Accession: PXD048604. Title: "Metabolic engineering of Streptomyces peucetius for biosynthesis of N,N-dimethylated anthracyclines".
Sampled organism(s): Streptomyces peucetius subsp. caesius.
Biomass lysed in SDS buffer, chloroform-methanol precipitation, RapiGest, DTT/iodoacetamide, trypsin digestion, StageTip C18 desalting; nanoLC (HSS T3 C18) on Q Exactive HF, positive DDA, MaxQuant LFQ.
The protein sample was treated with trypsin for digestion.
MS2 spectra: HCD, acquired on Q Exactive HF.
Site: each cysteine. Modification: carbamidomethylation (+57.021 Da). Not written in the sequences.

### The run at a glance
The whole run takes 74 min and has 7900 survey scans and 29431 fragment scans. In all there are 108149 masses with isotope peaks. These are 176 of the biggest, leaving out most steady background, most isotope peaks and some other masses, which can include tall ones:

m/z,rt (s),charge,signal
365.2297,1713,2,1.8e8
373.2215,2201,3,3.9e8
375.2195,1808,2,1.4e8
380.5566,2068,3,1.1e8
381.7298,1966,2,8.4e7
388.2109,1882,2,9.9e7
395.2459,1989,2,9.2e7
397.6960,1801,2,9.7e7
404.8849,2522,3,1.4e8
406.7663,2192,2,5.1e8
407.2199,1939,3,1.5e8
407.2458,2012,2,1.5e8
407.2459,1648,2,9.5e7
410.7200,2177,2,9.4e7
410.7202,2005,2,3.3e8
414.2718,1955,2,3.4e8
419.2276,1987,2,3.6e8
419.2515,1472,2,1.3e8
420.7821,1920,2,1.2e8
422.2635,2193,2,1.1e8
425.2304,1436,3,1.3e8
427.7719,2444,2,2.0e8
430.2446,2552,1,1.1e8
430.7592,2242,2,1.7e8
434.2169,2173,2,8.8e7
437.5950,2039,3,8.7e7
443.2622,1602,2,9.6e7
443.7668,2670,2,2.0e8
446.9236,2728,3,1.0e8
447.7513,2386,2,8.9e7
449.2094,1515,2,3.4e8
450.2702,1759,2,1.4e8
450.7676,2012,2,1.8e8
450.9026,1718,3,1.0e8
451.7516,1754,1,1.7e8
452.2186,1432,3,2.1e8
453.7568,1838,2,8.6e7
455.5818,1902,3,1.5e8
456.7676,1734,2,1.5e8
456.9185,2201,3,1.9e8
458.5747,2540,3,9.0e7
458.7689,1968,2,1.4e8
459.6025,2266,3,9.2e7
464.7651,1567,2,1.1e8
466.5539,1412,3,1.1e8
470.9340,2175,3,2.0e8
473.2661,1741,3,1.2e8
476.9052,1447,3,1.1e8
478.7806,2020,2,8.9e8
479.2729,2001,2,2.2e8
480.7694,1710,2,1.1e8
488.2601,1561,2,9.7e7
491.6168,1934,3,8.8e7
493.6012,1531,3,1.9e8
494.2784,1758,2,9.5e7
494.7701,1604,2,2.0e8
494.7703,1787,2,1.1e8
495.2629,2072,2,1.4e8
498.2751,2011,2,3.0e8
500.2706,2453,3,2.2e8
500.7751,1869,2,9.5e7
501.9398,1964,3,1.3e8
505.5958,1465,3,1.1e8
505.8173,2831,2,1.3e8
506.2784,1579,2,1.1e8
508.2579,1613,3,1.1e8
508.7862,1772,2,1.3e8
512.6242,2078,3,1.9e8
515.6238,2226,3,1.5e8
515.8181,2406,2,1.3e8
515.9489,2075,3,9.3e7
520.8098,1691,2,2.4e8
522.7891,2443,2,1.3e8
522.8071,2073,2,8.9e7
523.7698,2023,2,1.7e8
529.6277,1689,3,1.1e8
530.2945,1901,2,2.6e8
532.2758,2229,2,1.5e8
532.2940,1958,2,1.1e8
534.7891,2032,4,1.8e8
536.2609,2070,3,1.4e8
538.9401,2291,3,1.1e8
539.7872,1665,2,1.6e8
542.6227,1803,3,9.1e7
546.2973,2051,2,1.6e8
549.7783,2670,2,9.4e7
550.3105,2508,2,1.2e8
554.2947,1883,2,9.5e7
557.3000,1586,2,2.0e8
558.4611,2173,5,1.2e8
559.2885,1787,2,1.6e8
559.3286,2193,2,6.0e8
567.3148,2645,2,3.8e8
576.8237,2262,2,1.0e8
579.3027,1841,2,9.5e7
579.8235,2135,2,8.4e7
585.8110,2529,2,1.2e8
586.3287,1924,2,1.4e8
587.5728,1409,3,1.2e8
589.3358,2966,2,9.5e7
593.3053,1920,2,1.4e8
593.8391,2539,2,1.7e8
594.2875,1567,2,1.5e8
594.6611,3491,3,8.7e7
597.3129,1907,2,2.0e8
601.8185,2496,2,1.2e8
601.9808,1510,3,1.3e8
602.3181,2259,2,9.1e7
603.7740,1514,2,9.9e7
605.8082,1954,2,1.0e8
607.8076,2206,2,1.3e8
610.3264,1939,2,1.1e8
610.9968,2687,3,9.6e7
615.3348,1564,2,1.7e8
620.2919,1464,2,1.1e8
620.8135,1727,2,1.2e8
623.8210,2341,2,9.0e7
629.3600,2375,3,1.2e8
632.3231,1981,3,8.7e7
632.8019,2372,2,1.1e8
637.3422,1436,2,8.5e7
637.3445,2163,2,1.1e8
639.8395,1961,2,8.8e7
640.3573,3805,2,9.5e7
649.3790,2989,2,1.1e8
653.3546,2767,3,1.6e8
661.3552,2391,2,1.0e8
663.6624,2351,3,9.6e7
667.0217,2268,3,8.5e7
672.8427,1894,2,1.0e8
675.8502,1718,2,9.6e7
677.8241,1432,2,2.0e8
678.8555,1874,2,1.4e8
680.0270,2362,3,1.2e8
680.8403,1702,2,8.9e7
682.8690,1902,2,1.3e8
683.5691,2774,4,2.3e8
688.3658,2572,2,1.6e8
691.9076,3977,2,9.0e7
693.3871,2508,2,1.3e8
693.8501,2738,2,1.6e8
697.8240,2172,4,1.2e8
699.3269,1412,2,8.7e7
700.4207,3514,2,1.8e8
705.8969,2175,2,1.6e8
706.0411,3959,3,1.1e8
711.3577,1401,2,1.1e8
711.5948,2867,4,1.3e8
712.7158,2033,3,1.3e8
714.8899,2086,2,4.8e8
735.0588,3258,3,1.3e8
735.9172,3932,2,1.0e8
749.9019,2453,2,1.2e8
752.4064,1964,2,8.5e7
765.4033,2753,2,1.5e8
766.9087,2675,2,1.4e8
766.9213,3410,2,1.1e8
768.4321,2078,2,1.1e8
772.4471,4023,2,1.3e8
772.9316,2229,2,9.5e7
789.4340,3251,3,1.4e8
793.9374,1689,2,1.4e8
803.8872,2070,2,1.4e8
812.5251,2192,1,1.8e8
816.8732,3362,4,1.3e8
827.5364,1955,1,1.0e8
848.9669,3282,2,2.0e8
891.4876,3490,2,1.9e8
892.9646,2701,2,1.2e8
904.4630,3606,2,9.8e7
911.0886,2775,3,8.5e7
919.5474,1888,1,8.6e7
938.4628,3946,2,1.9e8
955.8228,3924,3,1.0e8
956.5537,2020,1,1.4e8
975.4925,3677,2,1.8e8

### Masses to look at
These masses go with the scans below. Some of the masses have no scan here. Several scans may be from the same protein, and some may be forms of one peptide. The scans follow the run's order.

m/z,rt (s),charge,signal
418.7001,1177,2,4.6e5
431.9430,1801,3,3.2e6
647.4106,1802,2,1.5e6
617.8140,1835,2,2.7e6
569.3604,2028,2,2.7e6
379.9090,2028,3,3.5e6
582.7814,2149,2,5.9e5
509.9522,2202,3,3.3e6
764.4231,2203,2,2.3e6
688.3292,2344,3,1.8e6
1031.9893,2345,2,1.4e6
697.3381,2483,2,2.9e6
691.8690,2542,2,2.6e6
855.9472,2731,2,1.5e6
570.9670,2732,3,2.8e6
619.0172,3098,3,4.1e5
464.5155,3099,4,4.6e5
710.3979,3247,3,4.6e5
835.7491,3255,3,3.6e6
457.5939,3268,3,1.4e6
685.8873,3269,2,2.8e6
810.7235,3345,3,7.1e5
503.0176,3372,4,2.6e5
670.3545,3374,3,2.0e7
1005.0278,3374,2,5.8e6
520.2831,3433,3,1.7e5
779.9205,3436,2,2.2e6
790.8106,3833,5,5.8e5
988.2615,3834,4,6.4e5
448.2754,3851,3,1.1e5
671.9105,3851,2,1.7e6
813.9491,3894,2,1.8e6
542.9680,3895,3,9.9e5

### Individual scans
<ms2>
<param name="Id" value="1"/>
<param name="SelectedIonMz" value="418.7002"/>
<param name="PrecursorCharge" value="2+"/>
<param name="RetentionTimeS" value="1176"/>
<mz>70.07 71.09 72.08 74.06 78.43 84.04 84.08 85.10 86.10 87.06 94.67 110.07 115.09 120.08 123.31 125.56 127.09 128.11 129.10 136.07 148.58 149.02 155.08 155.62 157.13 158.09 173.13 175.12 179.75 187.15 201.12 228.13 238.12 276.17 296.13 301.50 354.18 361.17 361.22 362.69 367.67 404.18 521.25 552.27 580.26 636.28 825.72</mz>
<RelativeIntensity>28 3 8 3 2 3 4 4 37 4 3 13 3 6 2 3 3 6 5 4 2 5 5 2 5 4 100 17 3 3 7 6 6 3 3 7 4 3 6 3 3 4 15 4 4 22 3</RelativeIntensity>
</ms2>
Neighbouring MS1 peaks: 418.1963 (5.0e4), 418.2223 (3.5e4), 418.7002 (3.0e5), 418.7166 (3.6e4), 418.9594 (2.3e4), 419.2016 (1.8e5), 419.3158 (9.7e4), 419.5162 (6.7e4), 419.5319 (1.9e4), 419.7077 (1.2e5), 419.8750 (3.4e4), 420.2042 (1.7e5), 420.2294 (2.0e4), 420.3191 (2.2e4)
Proposed sequence: SIDCSVR
Estimated confidence: fairly confident
Protein: MoxR family ATPase (OGH68_09145, A0ABY6I7C0)
Peak assignments:
72.08	immonium V
86.10	immonium L/I
158.09	y(1)-NH3
173.13	a(2)
175.12	y(1)
201.12	b(2)
361.22	y(3)
521.25	y(4)
636.28	y(5)

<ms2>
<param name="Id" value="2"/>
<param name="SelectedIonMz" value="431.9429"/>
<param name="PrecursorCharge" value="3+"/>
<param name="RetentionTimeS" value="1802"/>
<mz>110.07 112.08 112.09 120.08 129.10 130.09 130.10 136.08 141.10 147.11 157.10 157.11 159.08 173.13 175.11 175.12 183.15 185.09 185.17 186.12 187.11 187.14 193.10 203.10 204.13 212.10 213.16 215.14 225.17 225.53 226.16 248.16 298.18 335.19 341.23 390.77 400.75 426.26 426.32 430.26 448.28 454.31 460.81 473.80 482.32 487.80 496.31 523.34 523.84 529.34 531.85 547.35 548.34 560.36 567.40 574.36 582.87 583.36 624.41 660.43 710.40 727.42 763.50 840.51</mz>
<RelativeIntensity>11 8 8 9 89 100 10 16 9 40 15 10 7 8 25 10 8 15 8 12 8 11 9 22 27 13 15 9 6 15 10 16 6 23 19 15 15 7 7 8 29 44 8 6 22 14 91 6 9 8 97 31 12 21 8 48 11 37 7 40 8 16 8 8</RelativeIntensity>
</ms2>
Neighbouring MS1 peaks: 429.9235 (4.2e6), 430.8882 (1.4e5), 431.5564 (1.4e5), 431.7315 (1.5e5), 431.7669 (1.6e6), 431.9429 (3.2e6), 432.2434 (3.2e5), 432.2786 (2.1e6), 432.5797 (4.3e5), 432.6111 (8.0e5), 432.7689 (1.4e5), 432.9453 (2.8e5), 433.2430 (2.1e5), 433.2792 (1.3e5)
Proposed sequence: RIALIGRPNVGK
Estimated confidence: confident
Protein: GTPase Der (der, A0ABY6I2Y6)
Peak assignments:
112.09	immonium R-NH3
129.10	y(1)-H2O
130.09	y(1)-NH3
147.11	y(1)
186.12	y(2)-H2O
187.11	y(2)-NH3
204.13	y(2)
341.23	b(3)
390.77	b(7)++
426.26	prec-NH3+++
426.32	a(4)
454.31	b(4)
487.80	b(9)-NH3++
496.31	b(9)++
567.40	b(5)
574.36	b(11)++
710.40	y(7)-NH3
727.42	y(7)
763.50	b(7)-NH3
840.51	y(8)

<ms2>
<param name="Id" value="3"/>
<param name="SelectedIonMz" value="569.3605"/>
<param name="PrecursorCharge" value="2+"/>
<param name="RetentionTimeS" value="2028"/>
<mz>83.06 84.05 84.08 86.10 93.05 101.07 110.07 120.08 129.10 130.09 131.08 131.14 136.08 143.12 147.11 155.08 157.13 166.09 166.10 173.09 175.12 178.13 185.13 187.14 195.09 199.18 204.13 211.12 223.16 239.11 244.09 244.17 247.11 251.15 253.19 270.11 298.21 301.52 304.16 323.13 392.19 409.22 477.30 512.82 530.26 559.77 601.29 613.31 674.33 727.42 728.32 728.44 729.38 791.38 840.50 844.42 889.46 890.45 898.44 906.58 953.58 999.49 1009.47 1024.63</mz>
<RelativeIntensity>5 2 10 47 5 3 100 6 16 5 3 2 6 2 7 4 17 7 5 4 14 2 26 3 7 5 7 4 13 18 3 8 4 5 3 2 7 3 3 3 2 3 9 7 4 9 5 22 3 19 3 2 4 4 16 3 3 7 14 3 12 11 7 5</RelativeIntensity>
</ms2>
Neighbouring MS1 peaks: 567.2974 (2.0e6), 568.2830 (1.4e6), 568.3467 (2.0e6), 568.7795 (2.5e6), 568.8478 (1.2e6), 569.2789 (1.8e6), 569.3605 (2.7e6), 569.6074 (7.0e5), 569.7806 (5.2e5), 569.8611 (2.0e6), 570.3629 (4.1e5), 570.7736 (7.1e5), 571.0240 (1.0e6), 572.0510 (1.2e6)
Compared with scan 2, this peptide measures about 156.10 Da lighter. The peaks in common include that scan's y(1), y(2), y(7) and y(8). Moved by the same mass: that scan's b(3) to 185.13 (b(2) here), b(4) to 298.21 (b(3) here).
Proposed sequence: IALIGRPNVGK
Estimated confidence: confident
Protein: GTPase Der (der, A0ABY6I2Y6)
Peak assignments:
84.08	immonium K-NH3
86.10	immonium L/I
129.10	y(1)-H2O
130.09	y(1)-NH3
147.11	y(1)
157.13	a(2)
185.13	b(2)
204.13	y(2)
298.21	b(3)
477.30	y(9)++
512.82	y(10)++
727.42	y(7)
840.50	y(8)
953.58	y(9)
1024.63	y(10)
Likely co-fragmented peptide: HTGLDGFYAR, charge 2, m/z 568.78; its peaks: y(1) 175.12, b(2) 239.11, b(4) 409.22, y(5) 613.31, y(8) 898.44, y(9) 999.49

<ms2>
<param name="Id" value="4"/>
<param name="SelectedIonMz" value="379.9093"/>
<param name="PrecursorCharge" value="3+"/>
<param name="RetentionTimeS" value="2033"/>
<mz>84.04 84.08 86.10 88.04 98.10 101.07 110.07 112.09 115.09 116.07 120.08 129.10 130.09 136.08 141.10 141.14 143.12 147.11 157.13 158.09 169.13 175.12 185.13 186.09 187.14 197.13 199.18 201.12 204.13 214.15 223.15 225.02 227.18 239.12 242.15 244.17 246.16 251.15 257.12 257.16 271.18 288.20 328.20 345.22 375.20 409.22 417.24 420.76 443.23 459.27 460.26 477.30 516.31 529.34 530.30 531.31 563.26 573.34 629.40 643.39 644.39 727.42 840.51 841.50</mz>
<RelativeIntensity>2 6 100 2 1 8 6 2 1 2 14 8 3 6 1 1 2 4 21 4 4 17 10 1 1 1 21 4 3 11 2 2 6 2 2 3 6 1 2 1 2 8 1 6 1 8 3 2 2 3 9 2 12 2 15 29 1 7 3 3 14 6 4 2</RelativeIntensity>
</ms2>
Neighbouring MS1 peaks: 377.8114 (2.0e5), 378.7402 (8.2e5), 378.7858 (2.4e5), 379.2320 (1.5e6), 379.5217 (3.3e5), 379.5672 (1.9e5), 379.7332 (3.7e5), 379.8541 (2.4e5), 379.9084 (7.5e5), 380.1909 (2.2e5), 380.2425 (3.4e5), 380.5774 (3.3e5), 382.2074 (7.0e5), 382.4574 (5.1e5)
The same neutral mass as scan 3, at another charge and at about the same time. The peaks in common include that scan's b(2), y(1), y(2), y(7), y(8) and y(9)++.
Proposed sequence: IALIGRPNVGK
Estimated confidence: confident
Protein: GTPase Der (der, A0ABY6I2Y6)
Peak assignments:
84.08	immonium K-NH3
86.10	immonium L/I
112.09	immonium R-NH3
129.10	y(1)-H2O
130.09	y(1)-NH3
147.11	y(1)
157.13	a(2)
185.13	b(2)
204.13	y(2)
417.24	y(4)
420.76	y(8)++
477.30	y(9)++
727.42	y(7)
840.51	y(8)

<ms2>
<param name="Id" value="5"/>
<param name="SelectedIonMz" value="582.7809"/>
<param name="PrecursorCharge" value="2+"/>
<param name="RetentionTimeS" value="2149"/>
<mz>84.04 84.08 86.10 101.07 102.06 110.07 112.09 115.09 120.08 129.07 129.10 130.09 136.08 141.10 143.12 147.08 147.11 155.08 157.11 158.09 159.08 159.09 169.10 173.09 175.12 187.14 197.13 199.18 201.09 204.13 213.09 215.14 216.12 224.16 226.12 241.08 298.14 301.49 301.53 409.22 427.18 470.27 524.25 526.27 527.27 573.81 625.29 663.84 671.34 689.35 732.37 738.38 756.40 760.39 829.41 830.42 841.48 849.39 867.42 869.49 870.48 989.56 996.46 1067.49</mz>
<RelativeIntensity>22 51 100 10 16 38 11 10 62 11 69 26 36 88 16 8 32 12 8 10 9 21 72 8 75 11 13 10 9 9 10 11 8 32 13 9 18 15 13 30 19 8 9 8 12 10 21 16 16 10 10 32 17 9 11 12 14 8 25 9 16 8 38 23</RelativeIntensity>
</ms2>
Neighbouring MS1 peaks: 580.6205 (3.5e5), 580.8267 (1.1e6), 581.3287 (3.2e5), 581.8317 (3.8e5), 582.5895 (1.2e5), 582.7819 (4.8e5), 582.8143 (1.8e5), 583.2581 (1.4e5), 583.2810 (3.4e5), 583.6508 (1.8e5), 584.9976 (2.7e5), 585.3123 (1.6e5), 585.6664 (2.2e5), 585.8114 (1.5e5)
Proposed sequence: PAEELTDSFR
Estimated confidence: confident
Peak assignments:
84.04	immonium E-H2O
86.10	immonium L/I
102.06	immonium E
112.09	immonium R-NH3
120.08	immonium F
141.10	a(2)
157.11	y(1)-H2O
158.09	y(1)-NH3
169.10	b(2)
173.09	internal AE-CO
175.12	y(1)
187.14	internal LT-CO
197.13	internal LT-H2O
201.09	internal AE
215.14	internal LT
298.14	b(3)
409.22	y(3)
427.18	b(4)
524.25	y(4)
625.29	y(5)
738.38	y(6)
867.42	y(7)
996.46	y(8)
1067.49	y(9)

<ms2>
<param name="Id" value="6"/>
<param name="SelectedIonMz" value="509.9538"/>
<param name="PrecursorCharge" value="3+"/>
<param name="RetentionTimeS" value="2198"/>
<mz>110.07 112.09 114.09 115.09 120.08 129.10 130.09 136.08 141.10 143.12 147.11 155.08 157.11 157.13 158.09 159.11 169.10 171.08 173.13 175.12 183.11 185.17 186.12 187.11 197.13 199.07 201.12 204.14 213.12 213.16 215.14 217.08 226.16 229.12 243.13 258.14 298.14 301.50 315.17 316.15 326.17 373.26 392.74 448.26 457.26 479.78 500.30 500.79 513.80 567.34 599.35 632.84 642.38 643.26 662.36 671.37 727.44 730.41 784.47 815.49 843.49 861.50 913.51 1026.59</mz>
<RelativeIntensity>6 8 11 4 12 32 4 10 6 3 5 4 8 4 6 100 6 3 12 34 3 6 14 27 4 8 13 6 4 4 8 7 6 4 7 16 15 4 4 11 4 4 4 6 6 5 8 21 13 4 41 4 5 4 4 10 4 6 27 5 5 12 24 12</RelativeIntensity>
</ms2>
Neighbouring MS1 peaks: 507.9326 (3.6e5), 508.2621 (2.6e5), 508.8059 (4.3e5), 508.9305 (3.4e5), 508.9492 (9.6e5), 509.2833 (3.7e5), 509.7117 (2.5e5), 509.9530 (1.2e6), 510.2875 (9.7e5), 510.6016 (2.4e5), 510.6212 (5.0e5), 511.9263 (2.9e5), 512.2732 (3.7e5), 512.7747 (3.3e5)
Proposed sequence: SVESVIEGKPEVVR
Estimated confidence: confident
Protein: MoxR family ATPase (OGH68_09145, A0ABY6I7C0)
Peak assignments:
112.09	immonium R-NH3
157.11	y(1)-H2O
158.09	y(1)-NH3
159.11	a(2)
169.10	b(2)-H2O
175.12	y(1)
185.17	internal VI-CO
186.12	internal GK
187.11	b(2)
199.07	internal ES-H2O
201.12	internal VE-CO
213.16	internal VI
215.14	internal IE-CO
217.08	internal ES
226.16	internal KP
229.12	internal VE
243.13	internal IE
298.14	b(3)-H2O
315.17	internal EGK
316.15	b(3)
326.17	internal PEV
373.26	y(3)
392.74	y(7)++
448.26	y(8)-H2O++
457.26	y(8)++
513.80	y(9)++
599.35	y(5)
662.36	y(12)-H2O++
671.37	y(12)++
727.44	y(6)
784.47	y(7)
913.51	y(8)
1026.59	y(9)

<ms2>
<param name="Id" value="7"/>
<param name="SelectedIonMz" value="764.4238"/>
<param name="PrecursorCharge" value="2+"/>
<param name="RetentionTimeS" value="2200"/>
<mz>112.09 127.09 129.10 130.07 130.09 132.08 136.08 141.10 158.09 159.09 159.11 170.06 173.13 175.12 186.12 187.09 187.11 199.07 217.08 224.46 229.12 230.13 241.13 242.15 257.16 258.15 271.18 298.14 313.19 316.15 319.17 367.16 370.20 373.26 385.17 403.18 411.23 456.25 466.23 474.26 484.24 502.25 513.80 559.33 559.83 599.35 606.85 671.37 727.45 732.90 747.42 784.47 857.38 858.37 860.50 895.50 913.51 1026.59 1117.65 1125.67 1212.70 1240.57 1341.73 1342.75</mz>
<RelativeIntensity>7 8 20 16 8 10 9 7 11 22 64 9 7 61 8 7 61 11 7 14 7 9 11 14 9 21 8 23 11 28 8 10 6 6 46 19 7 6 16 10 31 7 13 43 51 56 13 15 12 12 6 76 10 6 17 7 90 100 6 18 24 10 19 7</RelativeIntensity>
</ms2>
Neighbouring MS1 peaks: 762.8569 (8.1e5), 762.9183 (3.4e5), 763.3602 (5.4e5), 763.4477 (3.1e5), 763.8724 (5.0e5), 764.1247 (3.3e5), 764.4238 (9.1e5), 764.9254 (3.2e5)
The same neutral mass as scan 6, in a different charge state and at about the same time. The peaks in common include that scan's y(3), y(5), y(6), y(7), y(8), y(9), y(9)++ and y(12)++.
Proposed sequence: SVESVIEGKPEVVR
Estimated confidence: confident
Protein: MoxR family ATPase (OGH68_09145, A0ABY6I7C0)
Peak assignments:
112.09	immonium R-NH3
158.09	y(1)-NH3
159.11	a(2)
175.12	y(1)
186.12	internal GK
187.11	b(2)
199.07	internal ES-H2O
217.08	internal ES
229.12	internal VE
257.16	y(2)-NH3
298.14	b(3)-H2O
316.15	b(3)
373.26	y(3)
385.17	b(4)-H2O
403.18	b(4)
456.25	b(9)-H2O++
484.24	b(5)-H2O
502.25	b(5)
513.80	y(9)++
599.35	y(5)
606.85	y(11)++
671.37	y(12)++
727.45	y(6)
784.47	y(7)
895.50	y(8)-H2O
913.51	y(8)
1026.59	y(9)
1125.67	y(10)
1212.70	y(11)
1341.73	y(12)

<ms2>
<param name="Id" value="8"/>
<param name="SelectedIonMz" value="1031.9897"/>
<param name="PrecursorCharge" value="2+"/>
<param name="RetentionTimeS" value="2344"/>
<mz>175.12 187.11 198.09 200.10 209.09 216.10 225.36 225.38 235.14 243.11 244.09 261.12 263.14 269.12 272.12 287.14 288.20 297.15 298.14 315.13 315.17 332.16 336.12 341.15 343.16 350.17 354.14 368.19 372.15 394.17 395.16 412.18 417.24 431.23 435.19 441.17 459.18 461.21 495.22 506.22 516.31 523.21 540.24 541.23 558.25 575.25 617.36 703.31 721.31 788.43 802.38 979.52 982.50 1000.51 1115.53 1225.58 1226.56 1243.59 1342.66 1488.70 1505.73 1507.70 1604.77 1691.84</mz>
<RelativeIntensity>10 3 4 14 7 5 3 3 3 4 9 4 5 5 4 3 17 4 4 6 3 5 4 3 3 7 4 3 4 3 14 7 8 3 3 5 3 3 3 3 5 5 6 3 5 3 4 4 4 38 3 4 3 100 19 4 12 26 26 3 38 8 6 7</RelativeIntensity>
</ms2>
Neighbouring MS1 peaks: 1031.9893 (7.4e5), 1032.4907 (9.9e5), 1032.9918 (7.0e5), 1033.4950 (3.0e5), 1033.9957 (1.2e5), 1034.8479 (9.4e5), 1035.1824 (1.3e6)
Proposed sequence: GDAQSVYVQDPDGNTVELR
Estimated confidence: confident
Peak assignments:
175.12	y(1)
187.11	internal SV
200.10	internal AQ
216.10	a(3)
235.14	internal VY-CO
244.09	b(3)
263.14	internal VY
269.12	internal AQS-H2O
287.14	internal AQS
288.20	y(2)
297.15	internal QSV-H2O
315.13	internal DAQ
315.17	internal QSV
332.16	internal SVY-H2O
341.15	internal QDP
343.16	internal VQD
350.17	internal SVY
354.14	b(4)-H2O
372.15	b(4)
417.24	y(3)
441.17	b(5)-H2O
459.18	b(5)
506.22	internal YVQD
516.31	y(4)
540.24	b(6)-H2O
558.25	b(6)
617.36	y(5)
703.31	b(7)-H2O
721.31	b(7)
788.43	y(7)
802.38	b(8)-H2O
982.50	y(9)-H2O
1000.51	y(9)
1115.53	y(10)
1225.58	y(11)-H2O
1226.56	y(11)-NH3
1243.59	y(11)
1342.66	y(12)
1488.70	y(13)-NH3
1505.73	y(13)
1691.84	y(15)

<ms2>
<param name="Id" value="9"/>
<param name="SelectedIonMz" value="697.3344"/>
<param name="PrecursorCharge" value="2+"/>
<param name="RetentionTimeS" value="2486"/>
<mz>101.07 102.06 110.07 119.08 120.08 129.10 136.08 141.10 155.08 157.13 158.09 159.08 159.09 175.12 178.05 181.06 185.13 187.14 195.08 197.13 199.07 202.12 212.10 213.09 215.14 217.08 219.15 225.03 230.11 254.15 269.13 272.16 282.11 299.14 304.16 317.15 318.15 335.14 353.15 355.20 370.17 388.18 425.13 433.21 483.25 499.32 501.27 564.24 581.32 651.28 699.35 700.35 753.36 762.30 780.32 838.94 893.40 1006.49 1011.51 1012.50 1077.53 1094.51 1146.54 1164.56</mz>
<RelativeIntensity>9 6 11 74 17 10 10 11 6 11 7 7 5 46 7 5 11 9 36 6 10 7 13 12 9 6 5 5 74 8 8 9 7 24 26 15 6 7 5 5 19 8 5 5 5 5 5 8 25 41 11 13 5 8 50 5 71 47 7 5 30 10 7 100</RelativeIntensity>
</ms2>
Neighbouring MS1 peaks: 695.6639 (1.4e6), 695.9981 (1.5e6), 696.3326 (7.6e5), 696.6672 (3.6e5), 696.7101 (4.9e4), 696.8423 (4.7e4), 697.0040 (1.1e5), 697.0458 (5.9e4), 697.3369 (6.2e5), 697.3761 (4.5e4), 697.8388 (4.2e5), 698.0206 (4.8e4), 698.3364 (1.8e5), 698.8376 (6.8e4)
Proposed sequence: TQSALLESMEER
Estimated confidence: confident
Protein: MoxR family ATPase (OGH68_09145, A0ABY6I7C0)
Peak assignments:
101.07	immonium Q
102.06	immonium E
157.13	internal AL-CO
158.09	y(1)-NH3
159.08	internal SA
175.12	y(1)
185.13	internal AL
199.07	internal ES-H2O
202.12	a(2)
212.10	b(2)-H2O
213.09	b(2)-NH3
217.08	internal ES
230.11	b(2)
299.14	b(3)-H2O
304.16	y(2)
317.15	b(3)
370.17	b(4)-H2O
388.18	b(4)
433.21	y(3)
483.25	b(5)-H2O
501.27	b(5)
564.24	y(4)
651.28	y(5)
762.30	y(6)-H2O
780.32	y(6)
893.40	y(7)
1006.49	y(8)
1077.53	y(9)
1146.54	y(10)-H2O
1164.56	y(10)

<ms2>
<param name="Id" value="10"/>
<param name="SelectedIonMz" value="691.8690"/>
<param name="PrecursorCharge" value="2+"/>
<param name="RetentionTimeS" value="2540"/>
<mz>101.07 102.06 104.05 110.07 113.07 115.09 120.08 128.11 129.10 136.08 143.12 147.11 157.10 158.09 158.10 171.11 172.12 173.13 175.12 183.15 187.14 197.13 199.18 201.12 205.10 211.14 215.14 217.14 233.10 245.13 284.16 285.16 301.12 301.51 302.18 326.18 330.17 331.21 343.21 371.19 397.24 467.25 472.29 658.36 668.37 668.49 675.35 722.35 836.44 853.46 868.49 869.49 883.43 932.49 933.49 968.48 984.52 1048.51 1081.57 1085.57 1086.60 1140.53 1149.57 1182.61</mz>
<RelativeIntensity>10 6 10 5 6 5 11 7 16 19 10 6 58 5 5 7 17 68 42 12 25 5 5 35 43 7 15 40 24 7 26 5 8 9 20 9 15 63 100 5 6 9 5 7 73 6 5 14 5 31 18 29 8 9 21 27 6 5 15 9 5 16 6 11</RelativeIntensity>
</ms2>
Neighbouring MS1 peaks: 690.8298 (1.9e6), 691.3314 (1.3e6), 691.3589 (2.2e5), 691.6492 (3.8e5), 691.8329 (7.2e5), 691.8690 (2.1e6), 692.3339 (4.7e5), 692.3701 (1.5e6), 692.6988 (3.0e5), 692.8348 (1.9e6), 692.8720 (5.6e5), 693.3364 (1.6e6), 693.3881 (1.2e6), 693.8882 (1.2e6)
Proposed sequence: SITLDGQPLDPAR
Estimated confidence: confident
Peak assignments:
101.07	immonium Q
158.09	y(1)-NH3
173.13	a(2)
175.12	y(1)
183.15	internal PL-CO
187.14	internal IT-CO
197.13	internal IT-H2O
201.12	b(2)
211.14	internal PL
215.14	internal IT
284.16	b(3)-H2O
301.12	internal DGQ
302.18	b(3)
330.17	internal TLD
343.21	y(3)
397.24	b(4)-H2O
668.37	y(6)
853.46	y(8)
968.48	y(9)
1081.57	y(10)
1182.61	y(11)

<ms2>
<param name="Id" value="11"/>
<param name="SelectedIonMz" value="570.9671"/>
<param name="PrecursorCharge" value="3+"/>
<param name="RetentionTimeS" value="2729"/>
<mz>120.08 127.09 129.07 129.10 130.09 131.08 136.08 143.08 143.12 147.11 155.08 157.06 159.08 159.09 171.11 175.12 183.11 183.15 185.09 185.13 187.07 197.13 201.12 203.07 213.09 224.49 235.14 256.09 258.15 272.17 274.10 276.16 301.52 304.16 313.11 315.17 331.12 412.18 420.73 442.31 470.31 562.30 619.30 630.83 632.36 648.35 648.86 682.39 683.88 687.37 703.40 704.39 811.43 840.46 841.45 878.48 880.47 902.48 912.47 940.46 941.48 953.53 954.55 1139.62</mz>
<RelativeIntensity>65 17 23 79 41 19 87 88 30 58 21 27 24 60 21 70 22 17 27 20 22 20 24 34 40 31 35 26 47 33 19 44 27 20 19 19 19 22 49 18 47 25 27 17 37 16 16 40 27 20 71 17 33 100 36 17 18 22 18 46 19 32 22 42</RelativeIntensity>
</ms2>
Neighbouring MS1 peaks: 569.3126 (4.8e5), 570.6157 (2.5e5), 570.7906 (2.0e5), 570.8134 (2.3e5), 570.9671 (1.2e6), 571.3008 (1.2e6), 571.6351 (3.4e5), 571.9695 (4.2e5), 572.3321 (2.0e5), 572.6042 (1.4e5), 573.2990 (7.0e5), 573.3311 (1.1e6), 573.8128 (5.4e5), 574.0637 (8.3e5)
Proposed sequence: AASDAGVWLHAGSIVEK
Estimated confidence: confident
Peak assignments:
129.10	y(1)-H2O
130.09	y(1)-NH3
143.08	b(2)
147.11	y(1)
159.09	immonium W
256.09	internal ASD-H2O
258.15	y(2)-H2O
274.10	internal ASD
276.16	y(2)
331.12	internal SDAG
420.73	y(8)++
632.36	y(6)
648.35	y(12)++
683.88	y(13)++
703.40	y(7)
811.43	y(16)-H2O++
840.46	y(8)
953.53	y(9)
1139.62	y(10)

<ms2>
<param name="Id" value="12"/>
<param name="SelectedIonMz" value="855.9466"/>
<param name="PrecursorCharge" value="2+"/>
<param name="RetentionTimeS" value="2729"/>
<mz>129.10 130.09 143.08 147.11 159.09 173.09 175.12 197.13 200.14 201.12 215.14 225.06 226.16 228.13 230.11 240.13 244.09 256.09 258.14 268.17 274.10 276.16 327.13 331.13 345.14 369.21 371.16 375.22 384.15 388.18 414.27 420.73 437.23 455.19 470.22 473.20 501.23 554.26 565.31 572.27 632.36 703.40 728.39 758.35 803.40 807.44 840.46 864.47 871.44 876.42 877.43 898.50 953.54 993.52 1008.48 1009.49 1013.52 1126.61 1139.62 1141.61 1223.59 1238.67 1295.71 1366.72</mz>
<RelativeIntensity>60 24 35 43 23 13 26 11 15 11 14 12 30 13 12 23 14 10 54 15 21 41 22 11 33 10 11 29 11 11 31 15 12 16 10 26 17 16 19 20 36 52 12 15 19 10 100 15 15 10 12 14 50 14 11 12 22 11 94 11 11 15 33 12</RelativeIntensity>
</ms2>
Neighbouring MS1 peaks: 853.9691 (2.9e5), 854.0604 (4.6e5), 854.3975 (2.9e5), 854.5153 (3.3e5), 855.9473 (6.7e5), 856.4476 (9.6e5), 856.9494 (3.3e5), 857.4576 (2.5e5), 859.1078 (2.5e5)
Same neutral mass as scan 11, at another charge and at about the same time. The peaks in common include that scan's y(1), y(2), y(6), y(7), y(8), y(8)++, y(9) and y(10).
Proposed sequence: AASDAGVWLHAGSIVEK
Estimated confidence: confident
Peak assignments:
129.10	y(1)-H2O
130.09	y(1)-NH3
143.08	b(2)
147.11	y(1)
159.09	immonium W
201.12	internal SI
228.13	internal AGV
230.11	b(3)
244.09	internal DAG
256.09	internal ASD-H2O
258.14	y(2)-H2O
274.10	internal ASD
276.16	y(2)
327.13	b(4)-H2O
331.13	internal SDAG
345.14	b(4)
375.22	y(3)
420.73	y(8)++
437.23	internal WLH
455.19	b(6)-H2O
473.20	b(6)
554.26	b(7)-H2O
572.27	b(7)
632.36	y(6)
703.40	y(7)
758.35	b(8)
840.46	y(8)
871.44	b(9)
953.54	y(9)
1008.48	b(10)
1009.49	b(10) isotope
1139.62	y(10)
1223.59	b(13)
1238.67	y(11)
1295.71	y(12)

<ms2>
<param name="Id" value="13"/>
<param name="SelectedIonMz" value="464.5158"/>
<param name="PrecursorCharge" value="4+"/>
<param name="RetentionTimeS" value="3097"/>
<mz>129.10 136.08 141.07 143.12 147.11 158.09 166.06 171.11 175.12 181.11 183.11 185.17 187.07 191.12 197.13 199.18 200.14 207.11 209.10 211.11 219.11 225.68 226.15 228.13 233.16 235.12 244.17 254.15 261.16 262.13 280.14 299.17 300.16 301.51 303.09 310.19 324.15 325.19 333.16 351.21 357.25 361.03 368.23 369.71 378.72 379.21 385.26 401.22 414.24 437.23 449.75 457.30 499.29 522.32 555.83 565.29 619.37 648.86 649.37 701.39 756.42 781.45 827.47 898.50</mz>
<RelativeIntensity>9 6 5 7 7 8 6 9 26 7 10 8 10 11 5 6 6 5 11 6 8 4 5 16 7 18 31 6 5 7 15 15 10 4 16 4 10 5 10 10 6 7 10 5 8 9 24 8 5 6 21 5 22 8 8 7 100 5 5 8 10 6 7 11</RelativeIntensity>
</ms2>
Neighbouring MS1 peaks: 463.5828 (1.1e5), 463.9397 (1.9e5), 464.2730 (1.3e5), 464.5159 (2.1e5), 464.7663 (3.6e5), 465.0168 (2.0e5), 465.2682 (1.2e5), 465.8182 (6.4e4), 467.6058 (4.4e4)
Proposed sequence: LNAFLGEIVAAHPHPIR
Estimated confidence: confident
Protein: GTPase Der (der, A0ABY6I2Y6)
Peak assignments:
143.12	internal LG-CO
158.09	y(1)-NH3
171.11	internal LG
175.12	y(1)
181.11	internal AH-CO
187.07	internal GE
191.12	internal AF-CO
200.14	a(2)
209.10	internal AH
211.11	b(2)-NH3
219.11	internal AF
228.13	b(2)
233.16	internal FL-CO
235.12	internal HP
261.16	internal FL
280.14	internal AAH
299.17	b(3)
300.16	internal LGE
310.19	y(5)++
333.16	internal NAF
368.23	y(3)-NH3
378.72	y(6)++
379.21	internal VAAH
385.26	y(3)
414.24	y(7)++
449.75	y(8)++
499.29	y(9)++
522.32	y(4)
555.83	y(10)++
619.37	y(5)
648.86	y(12)++
649.37	y(12)++ isotope
756.42	y(6)
827.47	y(7)
898.50	y(8)

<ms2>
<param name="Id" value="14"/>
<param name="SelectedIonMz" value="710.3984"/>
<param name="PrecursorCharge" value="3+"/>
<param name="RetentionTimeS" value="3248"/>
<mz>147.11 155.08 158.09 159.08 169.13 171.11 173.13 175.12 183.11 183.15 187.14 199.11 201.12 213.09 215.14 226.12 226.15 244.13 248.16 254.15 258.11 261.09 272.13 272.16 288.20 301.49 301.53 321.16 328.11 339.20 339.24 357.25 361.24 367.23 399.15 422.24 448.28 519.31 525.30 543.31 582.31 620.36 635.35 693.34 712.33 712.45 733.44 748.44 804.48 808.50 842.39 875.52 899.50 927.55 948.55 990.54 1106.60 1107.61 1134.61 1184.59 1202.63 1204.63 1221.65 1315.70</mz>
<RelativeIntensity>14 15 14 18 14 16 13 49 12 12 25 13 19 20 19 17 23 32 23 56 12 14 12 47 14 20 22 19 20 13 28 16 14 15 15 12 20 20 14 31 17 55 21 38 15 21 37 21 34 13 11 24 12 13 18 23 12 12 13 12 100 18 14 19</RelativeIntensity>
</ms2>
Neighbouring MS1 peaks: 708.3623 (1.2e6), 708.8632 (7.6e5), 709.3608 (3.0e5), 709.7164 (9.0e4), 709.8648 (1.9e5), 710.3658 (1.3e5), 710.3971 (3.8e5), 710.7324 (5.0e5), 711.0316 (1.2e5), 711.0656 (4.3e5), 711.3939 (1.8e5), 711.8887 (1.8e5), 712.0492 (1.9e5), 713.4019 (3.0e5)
Proposed sequence: LGTLSVDKLPDDAALTASLTK
Estimated confidence: confident
Peak assignments:
147.11	y(1)
171.11	b(2)
248.16	y(2)
254.15	b(3)-H2O
258.11	internal DAA
272.16	b(3)
328.11	internal PDD
339.24	internal KLP
361.24	y(3)
367.23	y(7)++
399.15	internal PDDA
448.28	y(4)
519.31	y(5)
620.36	y(6)
733.44	y(7)
804.48	y(8)
875.52	y(9)
927.55	b(9)
990.54	y(10)
1202.63	y(12)
1315.70	y(13)

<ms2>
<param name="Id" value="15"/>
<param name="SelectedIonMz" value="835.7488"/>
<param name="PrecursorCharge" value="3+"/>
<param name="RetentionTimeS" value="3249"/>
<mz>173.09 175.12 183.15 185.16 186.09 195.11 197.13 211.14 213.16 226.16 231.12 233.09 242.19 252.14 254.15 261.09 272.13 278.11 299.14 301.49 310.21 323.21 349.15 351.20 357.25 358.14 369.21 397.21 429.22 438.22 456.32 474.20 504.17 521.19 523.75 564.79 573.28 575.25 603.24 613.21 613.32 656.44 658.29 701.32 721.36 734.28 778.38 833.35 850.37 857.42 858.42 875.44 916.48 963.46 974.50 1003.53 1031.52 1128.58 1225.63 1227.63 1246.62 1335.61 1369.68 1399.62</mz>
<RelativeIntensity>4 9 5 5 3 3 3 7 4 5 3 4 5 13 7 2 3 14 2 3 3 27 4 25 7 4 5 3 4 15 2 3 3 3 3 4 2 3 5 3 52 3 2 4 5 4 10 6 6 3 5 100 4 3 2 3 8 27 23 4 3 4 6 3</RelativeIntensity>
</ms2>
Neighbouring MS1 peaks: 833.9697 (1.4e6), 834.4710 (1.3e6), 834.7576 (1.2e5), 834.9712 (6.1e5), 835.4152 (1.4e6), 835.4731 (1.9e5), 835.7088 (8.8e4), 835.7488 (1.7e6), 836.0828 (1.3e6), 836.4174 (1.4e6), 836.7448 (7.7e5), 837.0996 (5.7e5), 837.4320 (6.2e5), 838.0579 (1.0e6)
Proposed sequence: YNAGDVMVITAGSPPGVPGTTNMVR at M+1
Estimated confidence: confident
Peak assignments:
173.09	internal TA
175.12	y(1)
185.16	internal VI-CO
186.09	internal NA
195.11	internal PP
197.13	internal VP
213.16	internal VI
231.12	internal VM
252.14	internal PPG
254.15	internal PGV
261.09	b(2)-NH3
272.13	internal GDV
278.11	b(2)
349.15	b(3)
351.20	internal PPGV
429.22	y(8)-H2O++
438.22	y(8)++
504.17	b(5)-NH3
521.19	b(5)
564.79	y(11)++
603.24	b(6)-NH3
613.32	y(12)++
721.36	y(6)
734.28	b(7)-NH3
778.38	y(7)
833.35	b(8)-NH3
850.37	b(8)
857.42	y(8)-H2O
858.42	y(8)-NH3
875.44	y(8)
963.46	b(9)
974.50	y(9)
1031.52	y(10)
1128.58	y(11)
1225.63	y(12)
1369.68	y(14)

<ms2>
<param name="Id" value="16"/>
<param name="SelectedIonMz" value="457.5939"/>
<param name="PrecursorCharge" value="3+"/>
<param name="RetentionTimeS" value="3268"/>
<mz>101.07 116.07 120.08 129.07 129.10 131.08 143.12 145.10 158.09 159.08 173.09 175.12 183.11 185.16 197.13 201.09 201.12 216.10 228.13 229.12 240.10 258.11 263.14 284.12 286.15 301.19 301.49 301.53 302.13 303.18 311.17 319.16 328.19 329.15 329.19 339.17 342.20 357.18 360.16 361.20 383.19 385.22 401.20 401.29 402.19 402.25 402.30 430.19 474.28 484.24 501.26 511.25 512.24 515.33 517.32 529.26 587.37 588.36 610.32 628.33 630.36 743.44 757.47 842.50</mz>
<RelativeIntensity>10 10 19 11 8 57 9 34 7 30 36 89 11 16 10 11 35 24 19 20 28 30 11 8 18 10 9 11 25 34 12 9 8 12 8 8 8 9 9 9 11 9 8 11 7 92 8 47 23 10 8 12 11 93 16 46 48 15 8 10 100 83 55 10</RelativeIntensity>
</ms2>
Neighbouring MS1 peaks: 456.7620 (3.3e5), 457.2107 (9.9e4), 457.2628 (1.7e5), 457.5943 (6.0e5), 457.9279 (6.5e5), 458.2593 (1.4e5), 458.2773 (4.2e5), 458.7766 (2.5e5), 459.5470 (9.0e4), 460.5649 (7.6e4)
Proposed sequence: TAEQVVLDIVQR
Estimated confidence: confident
Protein: MoxR family ATPase (OGH68_09145, A0ABY6I7C0)
Peak assignments:
101.07	immonium Q
145.10	a(2)
158.09	y(1)-NH3
173.09	b(2)
175.12	y(1)
201.09	internal AE
201.12	internal LD-CO
228.13	internal QV
229.12	internal LD
240.10	internal EQ-H2O
258.11	internal EQ
284.12	b(3)-H2O
286.15	y(2)-NH3
302.13	b(3)
303.18	y(2)
328.19	internal VLD
329.15	internal AEQ
339.17	internal EQV-H2O
342.20	internal LDI
357.18	internal EQV
385.22	y(3)-NH3
402.25	y(3)
430.19	b(4)
501.26	a(5)
511.25	b(5)-H2O
512.24	b(5)-NH3
515.33	y(4)
529.26	b(5)
610.32	b(6)-H2O
628.33	b(6)
630.36	y(5)
743.44	y(6)
842.50	y(7)
Likely co-fragmented peptide: SAGLLLWR, charge 2, m/z 458.28; its peaks: b(2) 159.08, b(3) 216.10, y(2) 361.20, y(3) 474.28, y(4) 587.37, y(6) 757.47

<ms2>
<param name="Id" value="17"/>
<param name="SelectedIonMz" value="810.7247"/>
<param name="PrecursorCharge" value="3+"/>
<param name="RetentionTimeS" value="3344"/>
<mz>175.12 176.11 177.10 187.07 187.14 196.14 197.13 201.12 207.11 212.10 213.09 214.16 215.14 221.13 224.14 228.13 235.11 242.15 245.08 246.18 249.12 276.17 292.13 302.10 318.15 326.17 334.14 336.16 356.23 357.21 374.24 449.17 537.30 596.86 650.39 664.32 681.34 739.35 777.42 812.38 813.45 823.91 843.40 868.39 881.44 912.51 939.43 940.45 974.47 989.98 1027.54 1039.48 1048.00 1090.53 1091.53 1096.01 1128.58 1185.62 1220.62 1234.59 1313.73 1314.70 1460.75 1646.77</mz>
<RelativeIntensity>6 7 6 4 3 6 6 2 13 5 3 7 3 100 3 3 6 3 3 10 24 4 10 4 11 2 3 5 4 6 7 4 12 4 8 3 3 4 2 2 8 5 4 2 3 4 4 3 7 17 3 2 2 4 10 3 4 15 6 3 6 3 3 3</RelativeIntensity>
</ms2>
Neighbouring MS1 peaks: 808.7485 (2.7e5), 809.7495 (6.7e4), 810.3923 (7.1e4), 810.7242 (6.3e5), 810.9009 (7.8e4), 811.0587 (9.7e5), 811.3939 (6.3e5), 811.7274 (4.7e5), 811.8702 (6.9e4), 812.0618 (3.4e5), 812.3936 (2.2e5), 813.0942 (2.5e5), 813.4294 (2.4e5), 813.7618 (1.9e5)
Proposed sequence: TFSFGEN(+0.98)GEFKGTDVYLYQVK
Estimated confidence: fairly confident
Peak assignments:
187.07	internal GE
207.11	internal FS-CO
221.13	a(2)
228.13	internal QV
235.11	internal FS
245.08	internal EN(+0.98)
246.18	y(2)
249.12	b(2)
276.17	internal FK
292.13	internal YQ
302.10	internal GEN(+0.98)
318.15	b(3)-H2O
334.14	internal FGE
336.16	b(3)
356.23	y(3)-H2O
357.21	y(3)-NH3
374.24	y(3)
449.17	internal FGEN(+0.98)
537.30	y(4)
650.39	y(5)
813.45	y(6)
823.91	y(14)++
881.44	y(15)++
912.51	y(7)
974.47	y(17)++
1027.54	y(8)
1039.48	y(18)-NH3++
1048.00	y(18)++
1091.53	y(19)++
1128.58	y(9)
1185.62	y(10)
1313.73	y(11)
1460.75	y(12)

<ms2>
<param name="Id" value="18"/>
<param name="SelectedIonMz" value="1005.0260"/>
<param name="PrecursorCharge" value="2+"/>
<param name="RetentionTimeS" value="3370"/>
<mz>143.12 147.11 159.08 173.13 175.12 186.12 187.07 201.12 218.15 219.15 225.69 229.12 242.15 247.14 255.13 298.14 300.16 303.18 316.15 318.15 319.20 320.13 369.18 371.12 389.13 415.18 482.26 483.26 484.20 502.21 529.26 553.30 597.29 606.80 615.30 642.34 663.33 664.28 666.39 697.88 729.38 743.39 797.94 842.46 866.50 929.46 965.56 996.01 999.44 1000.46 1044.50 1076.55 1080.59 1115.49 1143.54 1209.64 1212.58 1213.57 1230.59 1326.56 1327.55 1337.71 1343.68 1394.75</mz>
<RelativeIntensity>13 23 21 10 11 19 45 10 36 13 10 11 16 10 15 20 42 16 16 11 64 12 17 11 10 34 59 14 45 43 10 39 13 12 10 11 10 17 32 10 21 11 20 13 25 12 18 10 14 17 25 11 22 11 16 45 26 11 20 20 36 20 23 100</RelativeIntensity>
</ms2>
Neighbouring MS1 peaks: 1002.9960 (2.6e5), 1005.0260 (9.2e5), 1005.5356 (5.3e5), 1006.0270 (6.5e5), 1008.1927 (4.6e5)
Proposed sequence: DALDSIGKEDVSILAYTAK
Estimated confidence: confident
Peak assignments:
147.11	y(1)
159.08	a(2)
186.12	internal GK
187.07	b(2)
201.12	y(2)-NH3
218.15	y(2)
229.12	internal LD
298.14	internal LDS-H2O
300.16	b(3)
316.15	internal LDS
319.20	y(3)
415.18	b(4)
482.26	y(4)
484.20	b(5)-H2O
502.21	b(5)
553.30	y(5)
597.29	b(6)-H2O
606.80	b(12)-H2O++
615.30	b(6)
663.33	b(13)-H2O++
666.39	y(6)
697.88	y(13)++
797.94	y(15)++
866.50	y(8)
929.46	b(9)
965.56	y(9)
1080.59	y(10)
1143.54	b(11)
1209.64	y(11)
1212.58	b(12)-H2O
1213.57	b(12)-NH3
1230.59	b(12)
1343.68	b(13)
1394.75	y(13)

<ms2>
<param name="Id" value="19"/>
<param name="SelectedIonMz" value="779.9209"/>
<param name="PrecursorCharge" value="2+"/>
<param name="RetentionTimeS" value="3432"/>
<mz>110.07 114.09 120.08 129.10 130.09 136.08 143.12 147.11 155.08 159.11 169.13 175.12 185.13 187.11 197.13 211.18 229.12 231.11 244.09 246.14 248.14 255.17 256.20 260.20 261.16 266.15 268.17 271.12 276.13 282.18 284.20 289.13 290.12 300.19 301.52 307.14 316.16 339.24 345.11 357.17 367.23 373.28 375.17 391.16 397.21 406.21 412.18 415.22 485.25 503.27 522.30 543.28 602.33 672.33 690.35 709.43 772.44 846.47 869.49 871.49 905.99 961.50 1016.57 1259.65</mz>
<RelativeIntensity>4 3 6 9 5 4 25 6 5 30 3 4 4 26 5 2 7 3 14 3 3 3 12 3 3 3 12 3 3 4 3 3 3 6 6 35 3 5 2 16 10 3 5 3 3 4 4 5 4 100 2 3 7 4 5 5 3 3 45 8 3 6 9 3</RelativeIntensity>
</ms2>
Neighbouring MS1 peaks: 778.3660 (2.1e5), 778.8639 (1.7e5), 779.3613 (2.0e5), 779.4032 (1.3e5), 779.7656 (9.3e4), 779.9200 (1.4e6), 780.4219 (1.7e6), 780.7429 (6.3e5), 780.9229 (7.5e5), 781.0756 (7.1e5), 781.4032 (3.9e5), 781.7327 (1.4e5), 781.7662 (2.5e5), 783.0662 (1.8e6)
Proposed sequence: SVIDQFPGLVPVCK
Estimated confidence: confident
Peak assignments:
120.08	immonium F
129.10	y(1)-H2O
130.09	y(1)-NH3
147.11	y(1)
155.08	internal PG
159.11	a(2)
169.13	internal VP-CO
187.11	b(2)
197.13	internal VP
229.12	internal ID
244.09	internal DQ
248.14	internal QF-CO
268.17	internal PGL
276.13	internal QF
282.18	b(3)-H2O
290.12	y(2)-NH3
300.19	b(3)
307.14	y(2)
367.23	internal PGLV
391.16	internal DQF
397.21	b(4)-H2O
406.21	y(3)
415.22	b(4)
485.25	y(4)-H2O
503.27	y(4)
543.28	b(5)
602.33	y(5)
672.33	b(6)-H2O
690.35	b(6)
772.44	y(7)
869.49	y(8)
1016.57	y(9)
1259.65	y(11)

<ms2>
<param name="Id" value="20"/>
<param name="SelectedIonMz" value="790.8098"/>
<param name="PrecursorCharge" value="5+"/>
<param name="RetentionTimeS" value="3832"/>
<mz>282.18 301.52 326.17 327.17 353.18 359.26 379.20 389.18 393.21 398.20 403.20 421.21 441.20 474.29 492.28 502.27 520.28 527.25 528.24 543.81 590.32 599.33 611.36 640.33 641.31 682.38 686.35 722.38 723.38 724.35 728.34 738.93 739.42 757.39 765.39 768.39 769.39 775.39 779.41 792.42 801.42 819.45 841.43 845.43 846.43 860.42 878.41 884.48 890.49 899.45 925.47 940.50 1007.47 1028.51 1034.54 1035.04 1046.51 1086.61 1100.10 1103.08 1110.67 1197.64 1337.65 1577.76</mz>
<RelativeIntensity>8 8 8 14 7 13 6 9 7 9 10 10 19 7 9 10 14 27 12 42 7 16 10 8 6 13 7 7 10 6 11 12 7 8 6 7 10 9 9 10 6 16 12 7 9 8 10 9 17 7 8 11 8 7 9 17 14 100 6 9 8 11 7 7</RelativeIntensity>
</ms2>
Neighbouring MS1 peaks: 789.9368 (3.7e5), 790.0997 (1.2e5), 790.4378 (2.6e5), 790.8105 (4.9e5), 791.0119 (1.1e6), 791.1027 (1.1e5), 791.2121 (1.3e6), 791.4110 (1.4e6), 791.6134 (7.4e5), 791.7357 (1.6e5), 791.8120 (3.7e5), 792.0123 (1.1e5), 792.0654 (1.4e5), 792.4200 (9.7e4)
Proposed sequence: VSIGYPSAAAELQMLDVHGGVSPLDDLQPVAHAHDIVK
Estimated confidence: fairly confident
Protein: MoxR family ATPase (OGH68_09145, A0ABY6I7C0)
Peak assignments:
282.18	b(3)-H2O
326.17	internal PLD
327.17	internal PSAA
359.26	y(3)
398.20	internal PSAAA
421.21	internal SIGY
441.20	internal PLDD
474.29	y(4)
492.28	a(5)
502.27	b(5)-H2O
520.28	b(5)
527.25	internal PSAAAE
543.81	y(10)++
599.33	b(6)-H2O
611.36	y(5)
682.38	y(6)
686.35	b(7)-H2O
757.39	b(8)-H2O
775.39	b(8)
779.41	y(14)++
819.45	y(7)
846.43	b(9)
884.48	y(16)++
890.49	y(8)
899.45	b(10)-H2O
1028.51	b(11)-H2O
1034.54	y(20)++
1035.04	y(20)++ isotope
1046.51	b(11)
1086.61	y(10)
1103.08	y(21)++
1197.64	y(11)-NH3

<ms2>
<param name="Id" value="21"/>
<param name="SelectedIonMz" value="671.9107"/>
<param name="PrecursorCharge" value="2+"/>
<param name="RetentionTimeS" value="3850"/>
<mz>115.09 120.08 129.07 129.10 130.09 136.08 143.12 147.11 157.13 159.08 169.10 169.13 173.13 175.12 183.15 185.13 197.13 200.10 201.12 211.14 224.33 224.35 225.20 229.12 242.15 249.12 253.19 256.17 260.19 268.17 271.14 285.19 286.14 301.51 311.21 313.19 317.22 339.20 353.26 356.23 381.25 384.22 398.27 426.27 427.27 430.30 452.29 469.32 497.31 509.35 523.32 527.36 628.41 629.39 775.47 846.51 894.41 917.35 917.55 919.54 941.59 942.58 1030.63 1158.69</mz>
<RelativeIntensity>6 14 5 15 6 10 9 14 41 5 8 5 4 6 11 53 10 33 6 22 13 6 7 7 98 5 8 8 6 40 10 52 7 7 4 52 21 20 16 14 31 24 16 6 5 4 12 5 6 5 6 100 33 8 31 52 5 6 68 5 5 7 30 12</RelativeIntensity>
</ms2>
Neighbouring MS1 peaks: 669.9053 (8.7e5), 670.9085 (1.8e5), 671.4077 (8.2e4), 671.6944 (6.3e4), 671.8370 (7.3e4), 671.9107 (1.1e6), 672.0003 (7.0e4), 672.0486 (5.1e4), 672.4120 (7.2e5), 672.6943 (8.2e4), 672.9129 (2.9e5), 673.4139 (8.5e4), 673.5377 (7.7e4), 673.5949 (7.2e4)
Proposed sequence: LAGALAAFTPLGLK
Estimated confidence: confident
Peak assignments:
120.08	immonium F
129.07	internal AG
129.10	y(1)-H2O
130.09	y(1)-NH3
147.11	y(1)
157.13	a(2)
183.15	internal PL-CO
185.13	b(2)
200.10	internal AGA
211.14	internal PL
242.15	b(3)
249.12	internal FT
256.17	internal ALA
260.19	y(2)
268.17	internal PLG
285.19	a(4)
313.19	b(4)
317.22	y(3)
381.25	internal PLGL
398.27	a(5)
426.27	b(5)
430.30	y(4)
497.31	b(6)
527.36	y(5)
628.41	y(6)
775.47	y(7)
846.51	y(8)
917.55	y(9)
1030.63	y(10)
1158.69	y(12)

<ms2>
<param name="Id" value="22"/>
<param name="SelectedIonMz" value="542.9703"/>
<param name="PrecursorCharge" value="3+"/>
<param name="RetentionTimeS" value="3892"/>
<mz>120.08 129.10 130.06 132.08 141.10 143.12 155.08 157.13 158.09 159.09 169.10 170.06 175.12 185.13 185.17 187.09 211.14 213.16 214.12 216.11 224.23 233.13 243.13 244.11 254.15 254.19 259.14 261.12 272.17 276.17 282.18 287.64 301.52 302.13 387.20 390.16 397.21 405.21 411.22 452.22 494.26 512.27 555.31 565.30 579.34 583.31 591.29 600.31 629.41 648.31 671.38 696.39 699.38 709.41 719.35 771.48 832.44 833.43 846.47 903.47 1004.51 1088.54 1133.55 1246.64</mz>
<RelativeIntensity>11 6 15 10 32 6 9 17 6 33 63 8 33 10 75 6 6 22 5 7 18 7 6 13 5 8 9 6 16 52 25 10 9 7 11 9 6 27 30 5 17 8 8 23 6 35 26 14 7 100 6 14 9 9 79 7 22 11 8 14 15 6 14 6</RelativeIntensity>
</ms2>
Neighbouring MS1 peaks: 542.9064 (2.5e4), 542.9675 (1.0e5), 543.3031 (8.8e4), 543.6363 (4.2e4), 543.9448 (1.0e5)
Proposed sequence: LVPAIETALAGWETR
Estimated confidence: confident
Protein: GTPase Der (der, A0ABY6I2Y6)
Peak assignments:
141.10	internal PA-CO
157.13	internal AI-CO
158.09	y(1)-NH3
159.09	immonium W
169.10	internal PA
175.12	y(1)
185.13	internal AI
185.17	a(2)
213.16	b(2)
216.11	internal GW-CO
243.13	internal IE
244.11	internal GW
259.14	y(2)-NH3
276.17	y(2)
282.18	internal PAI
287.64	y(4)-NH3++
302.13	internal ETA
387.20	y(3)-H2O
405.21	y(3)
411.22	internal PAIE
512.27	internal PAIET
583.31	internal PAIETA
591.29	y(4)
648.31	y(5)
719.35	y(6)
832.44	y(7)
903.47	y(8)
1004.51	y(9)
1133.55	y(10)
1246.64	y(11)

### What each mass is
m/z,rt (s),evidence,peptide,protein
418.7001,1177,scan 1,SIDCSVR,MoxR family ATPase (A0ABY6I7C0)
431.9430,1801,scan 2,RIALIGRPNVGK,der
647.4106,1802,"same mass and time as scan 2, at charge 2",RIALIGRPNVGK,der
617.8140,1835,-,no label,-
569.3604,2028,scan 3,IALIGRPNVGK,der
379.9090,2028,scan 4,IALIGRPNVGK,der
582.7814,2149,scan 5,PAEELTDSFR,-
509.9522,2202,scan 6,SVESVIEGKPEVVR,MoxR family ATPase (A0ABY6I7C0)
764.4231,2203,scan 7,SVESVIEGKPEVVR,MoxR family ATPase (A0ABY6I7C0)
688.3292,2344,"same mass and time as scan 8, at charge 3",GDAQSVYVQDPDGNTVELR,-
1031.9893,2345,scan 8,GDAQSVYVQDPDGNTVELR,-
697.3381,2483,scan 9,TQSALLESMEER,MoxR family ATPase (A0ABY6I7C0)
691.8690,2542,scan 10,SITLDGQPLDPAR,-
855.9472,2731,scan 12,AASDAGVWLHAGSIVEK,-
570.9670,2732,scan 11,AASDAGVWLHAGSIVEK,-
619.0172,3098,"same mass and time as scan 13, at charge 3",LNAFLGEIVAAHPHPIR,der
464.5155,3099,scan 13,LNAFLGEIVAAHPHPIR,der
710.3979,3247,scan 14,LGTLSVDKLPDDAALTASLTK,-
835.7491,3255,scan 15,YNAGDVMVITAGSPPGVPGTTNMVR at M+1,-
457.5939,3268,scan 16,TAEQVVLDIVQR,MoxR family ATPase (A0ABY6I7C0)
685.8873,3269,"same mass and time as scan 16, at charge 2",TAEQVVLDIVQR,MoxR family ATPase (A0ABY6I7C0)
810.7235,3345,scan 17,TFSFGEN(+0.98)GEFKGTDVYLYQVK,-
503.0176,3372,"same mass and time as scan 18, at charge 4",DALDSIGKEDVSILAYTAK,-
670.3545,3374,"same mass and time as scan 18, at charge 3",DALDSIGKEDVSILAYTAK,-
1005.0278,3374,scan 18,DALDSIGKEDVSILAYTAK,-
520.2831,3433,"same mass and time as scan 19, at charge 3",SVIDQFPGLVPVCK,-
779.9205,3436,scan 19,SVIDQFPGLVPVCK,-
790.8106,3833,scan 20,VSIGYPSAAAELQMLDVHGGVSPLDDLQPVAHAHDIVK,MoxR family ATPase (A0ABY6I7C0)
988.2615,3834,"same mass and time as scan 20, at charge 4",VSIGYPSAAAELQMLDVHGGVSPLDDLQPVAHAHDIVK,MoxR family ATPase (A0ABY6I7C0)
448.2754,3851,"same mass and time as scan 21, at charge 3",LAGALAAFTPLGLK,-
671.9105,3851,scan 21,LAGALAAFTPLGLK,-
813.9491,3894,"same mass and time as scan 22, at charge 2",LVPAIETALAGWETR,der
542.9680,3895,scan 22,LVPAIETALAGWETR,der

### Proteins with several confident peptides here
- Scans 1, 6, 7, 9, 16 and 20: 5 peptides of MoxR family ATPase (OGH68_09145, A0ABY6I7C0). These scans cover residues 23-36, 68-74, 124-135, 179-216 and 304-315 of its 348 residues.
- Scans 2, 3, 4, 13 and 22: 4 peptides of GTPase Der (der, A0ABY6I2Y6). These scans cover residues 221-232, 381-395 and 401-417 of its 482 residues.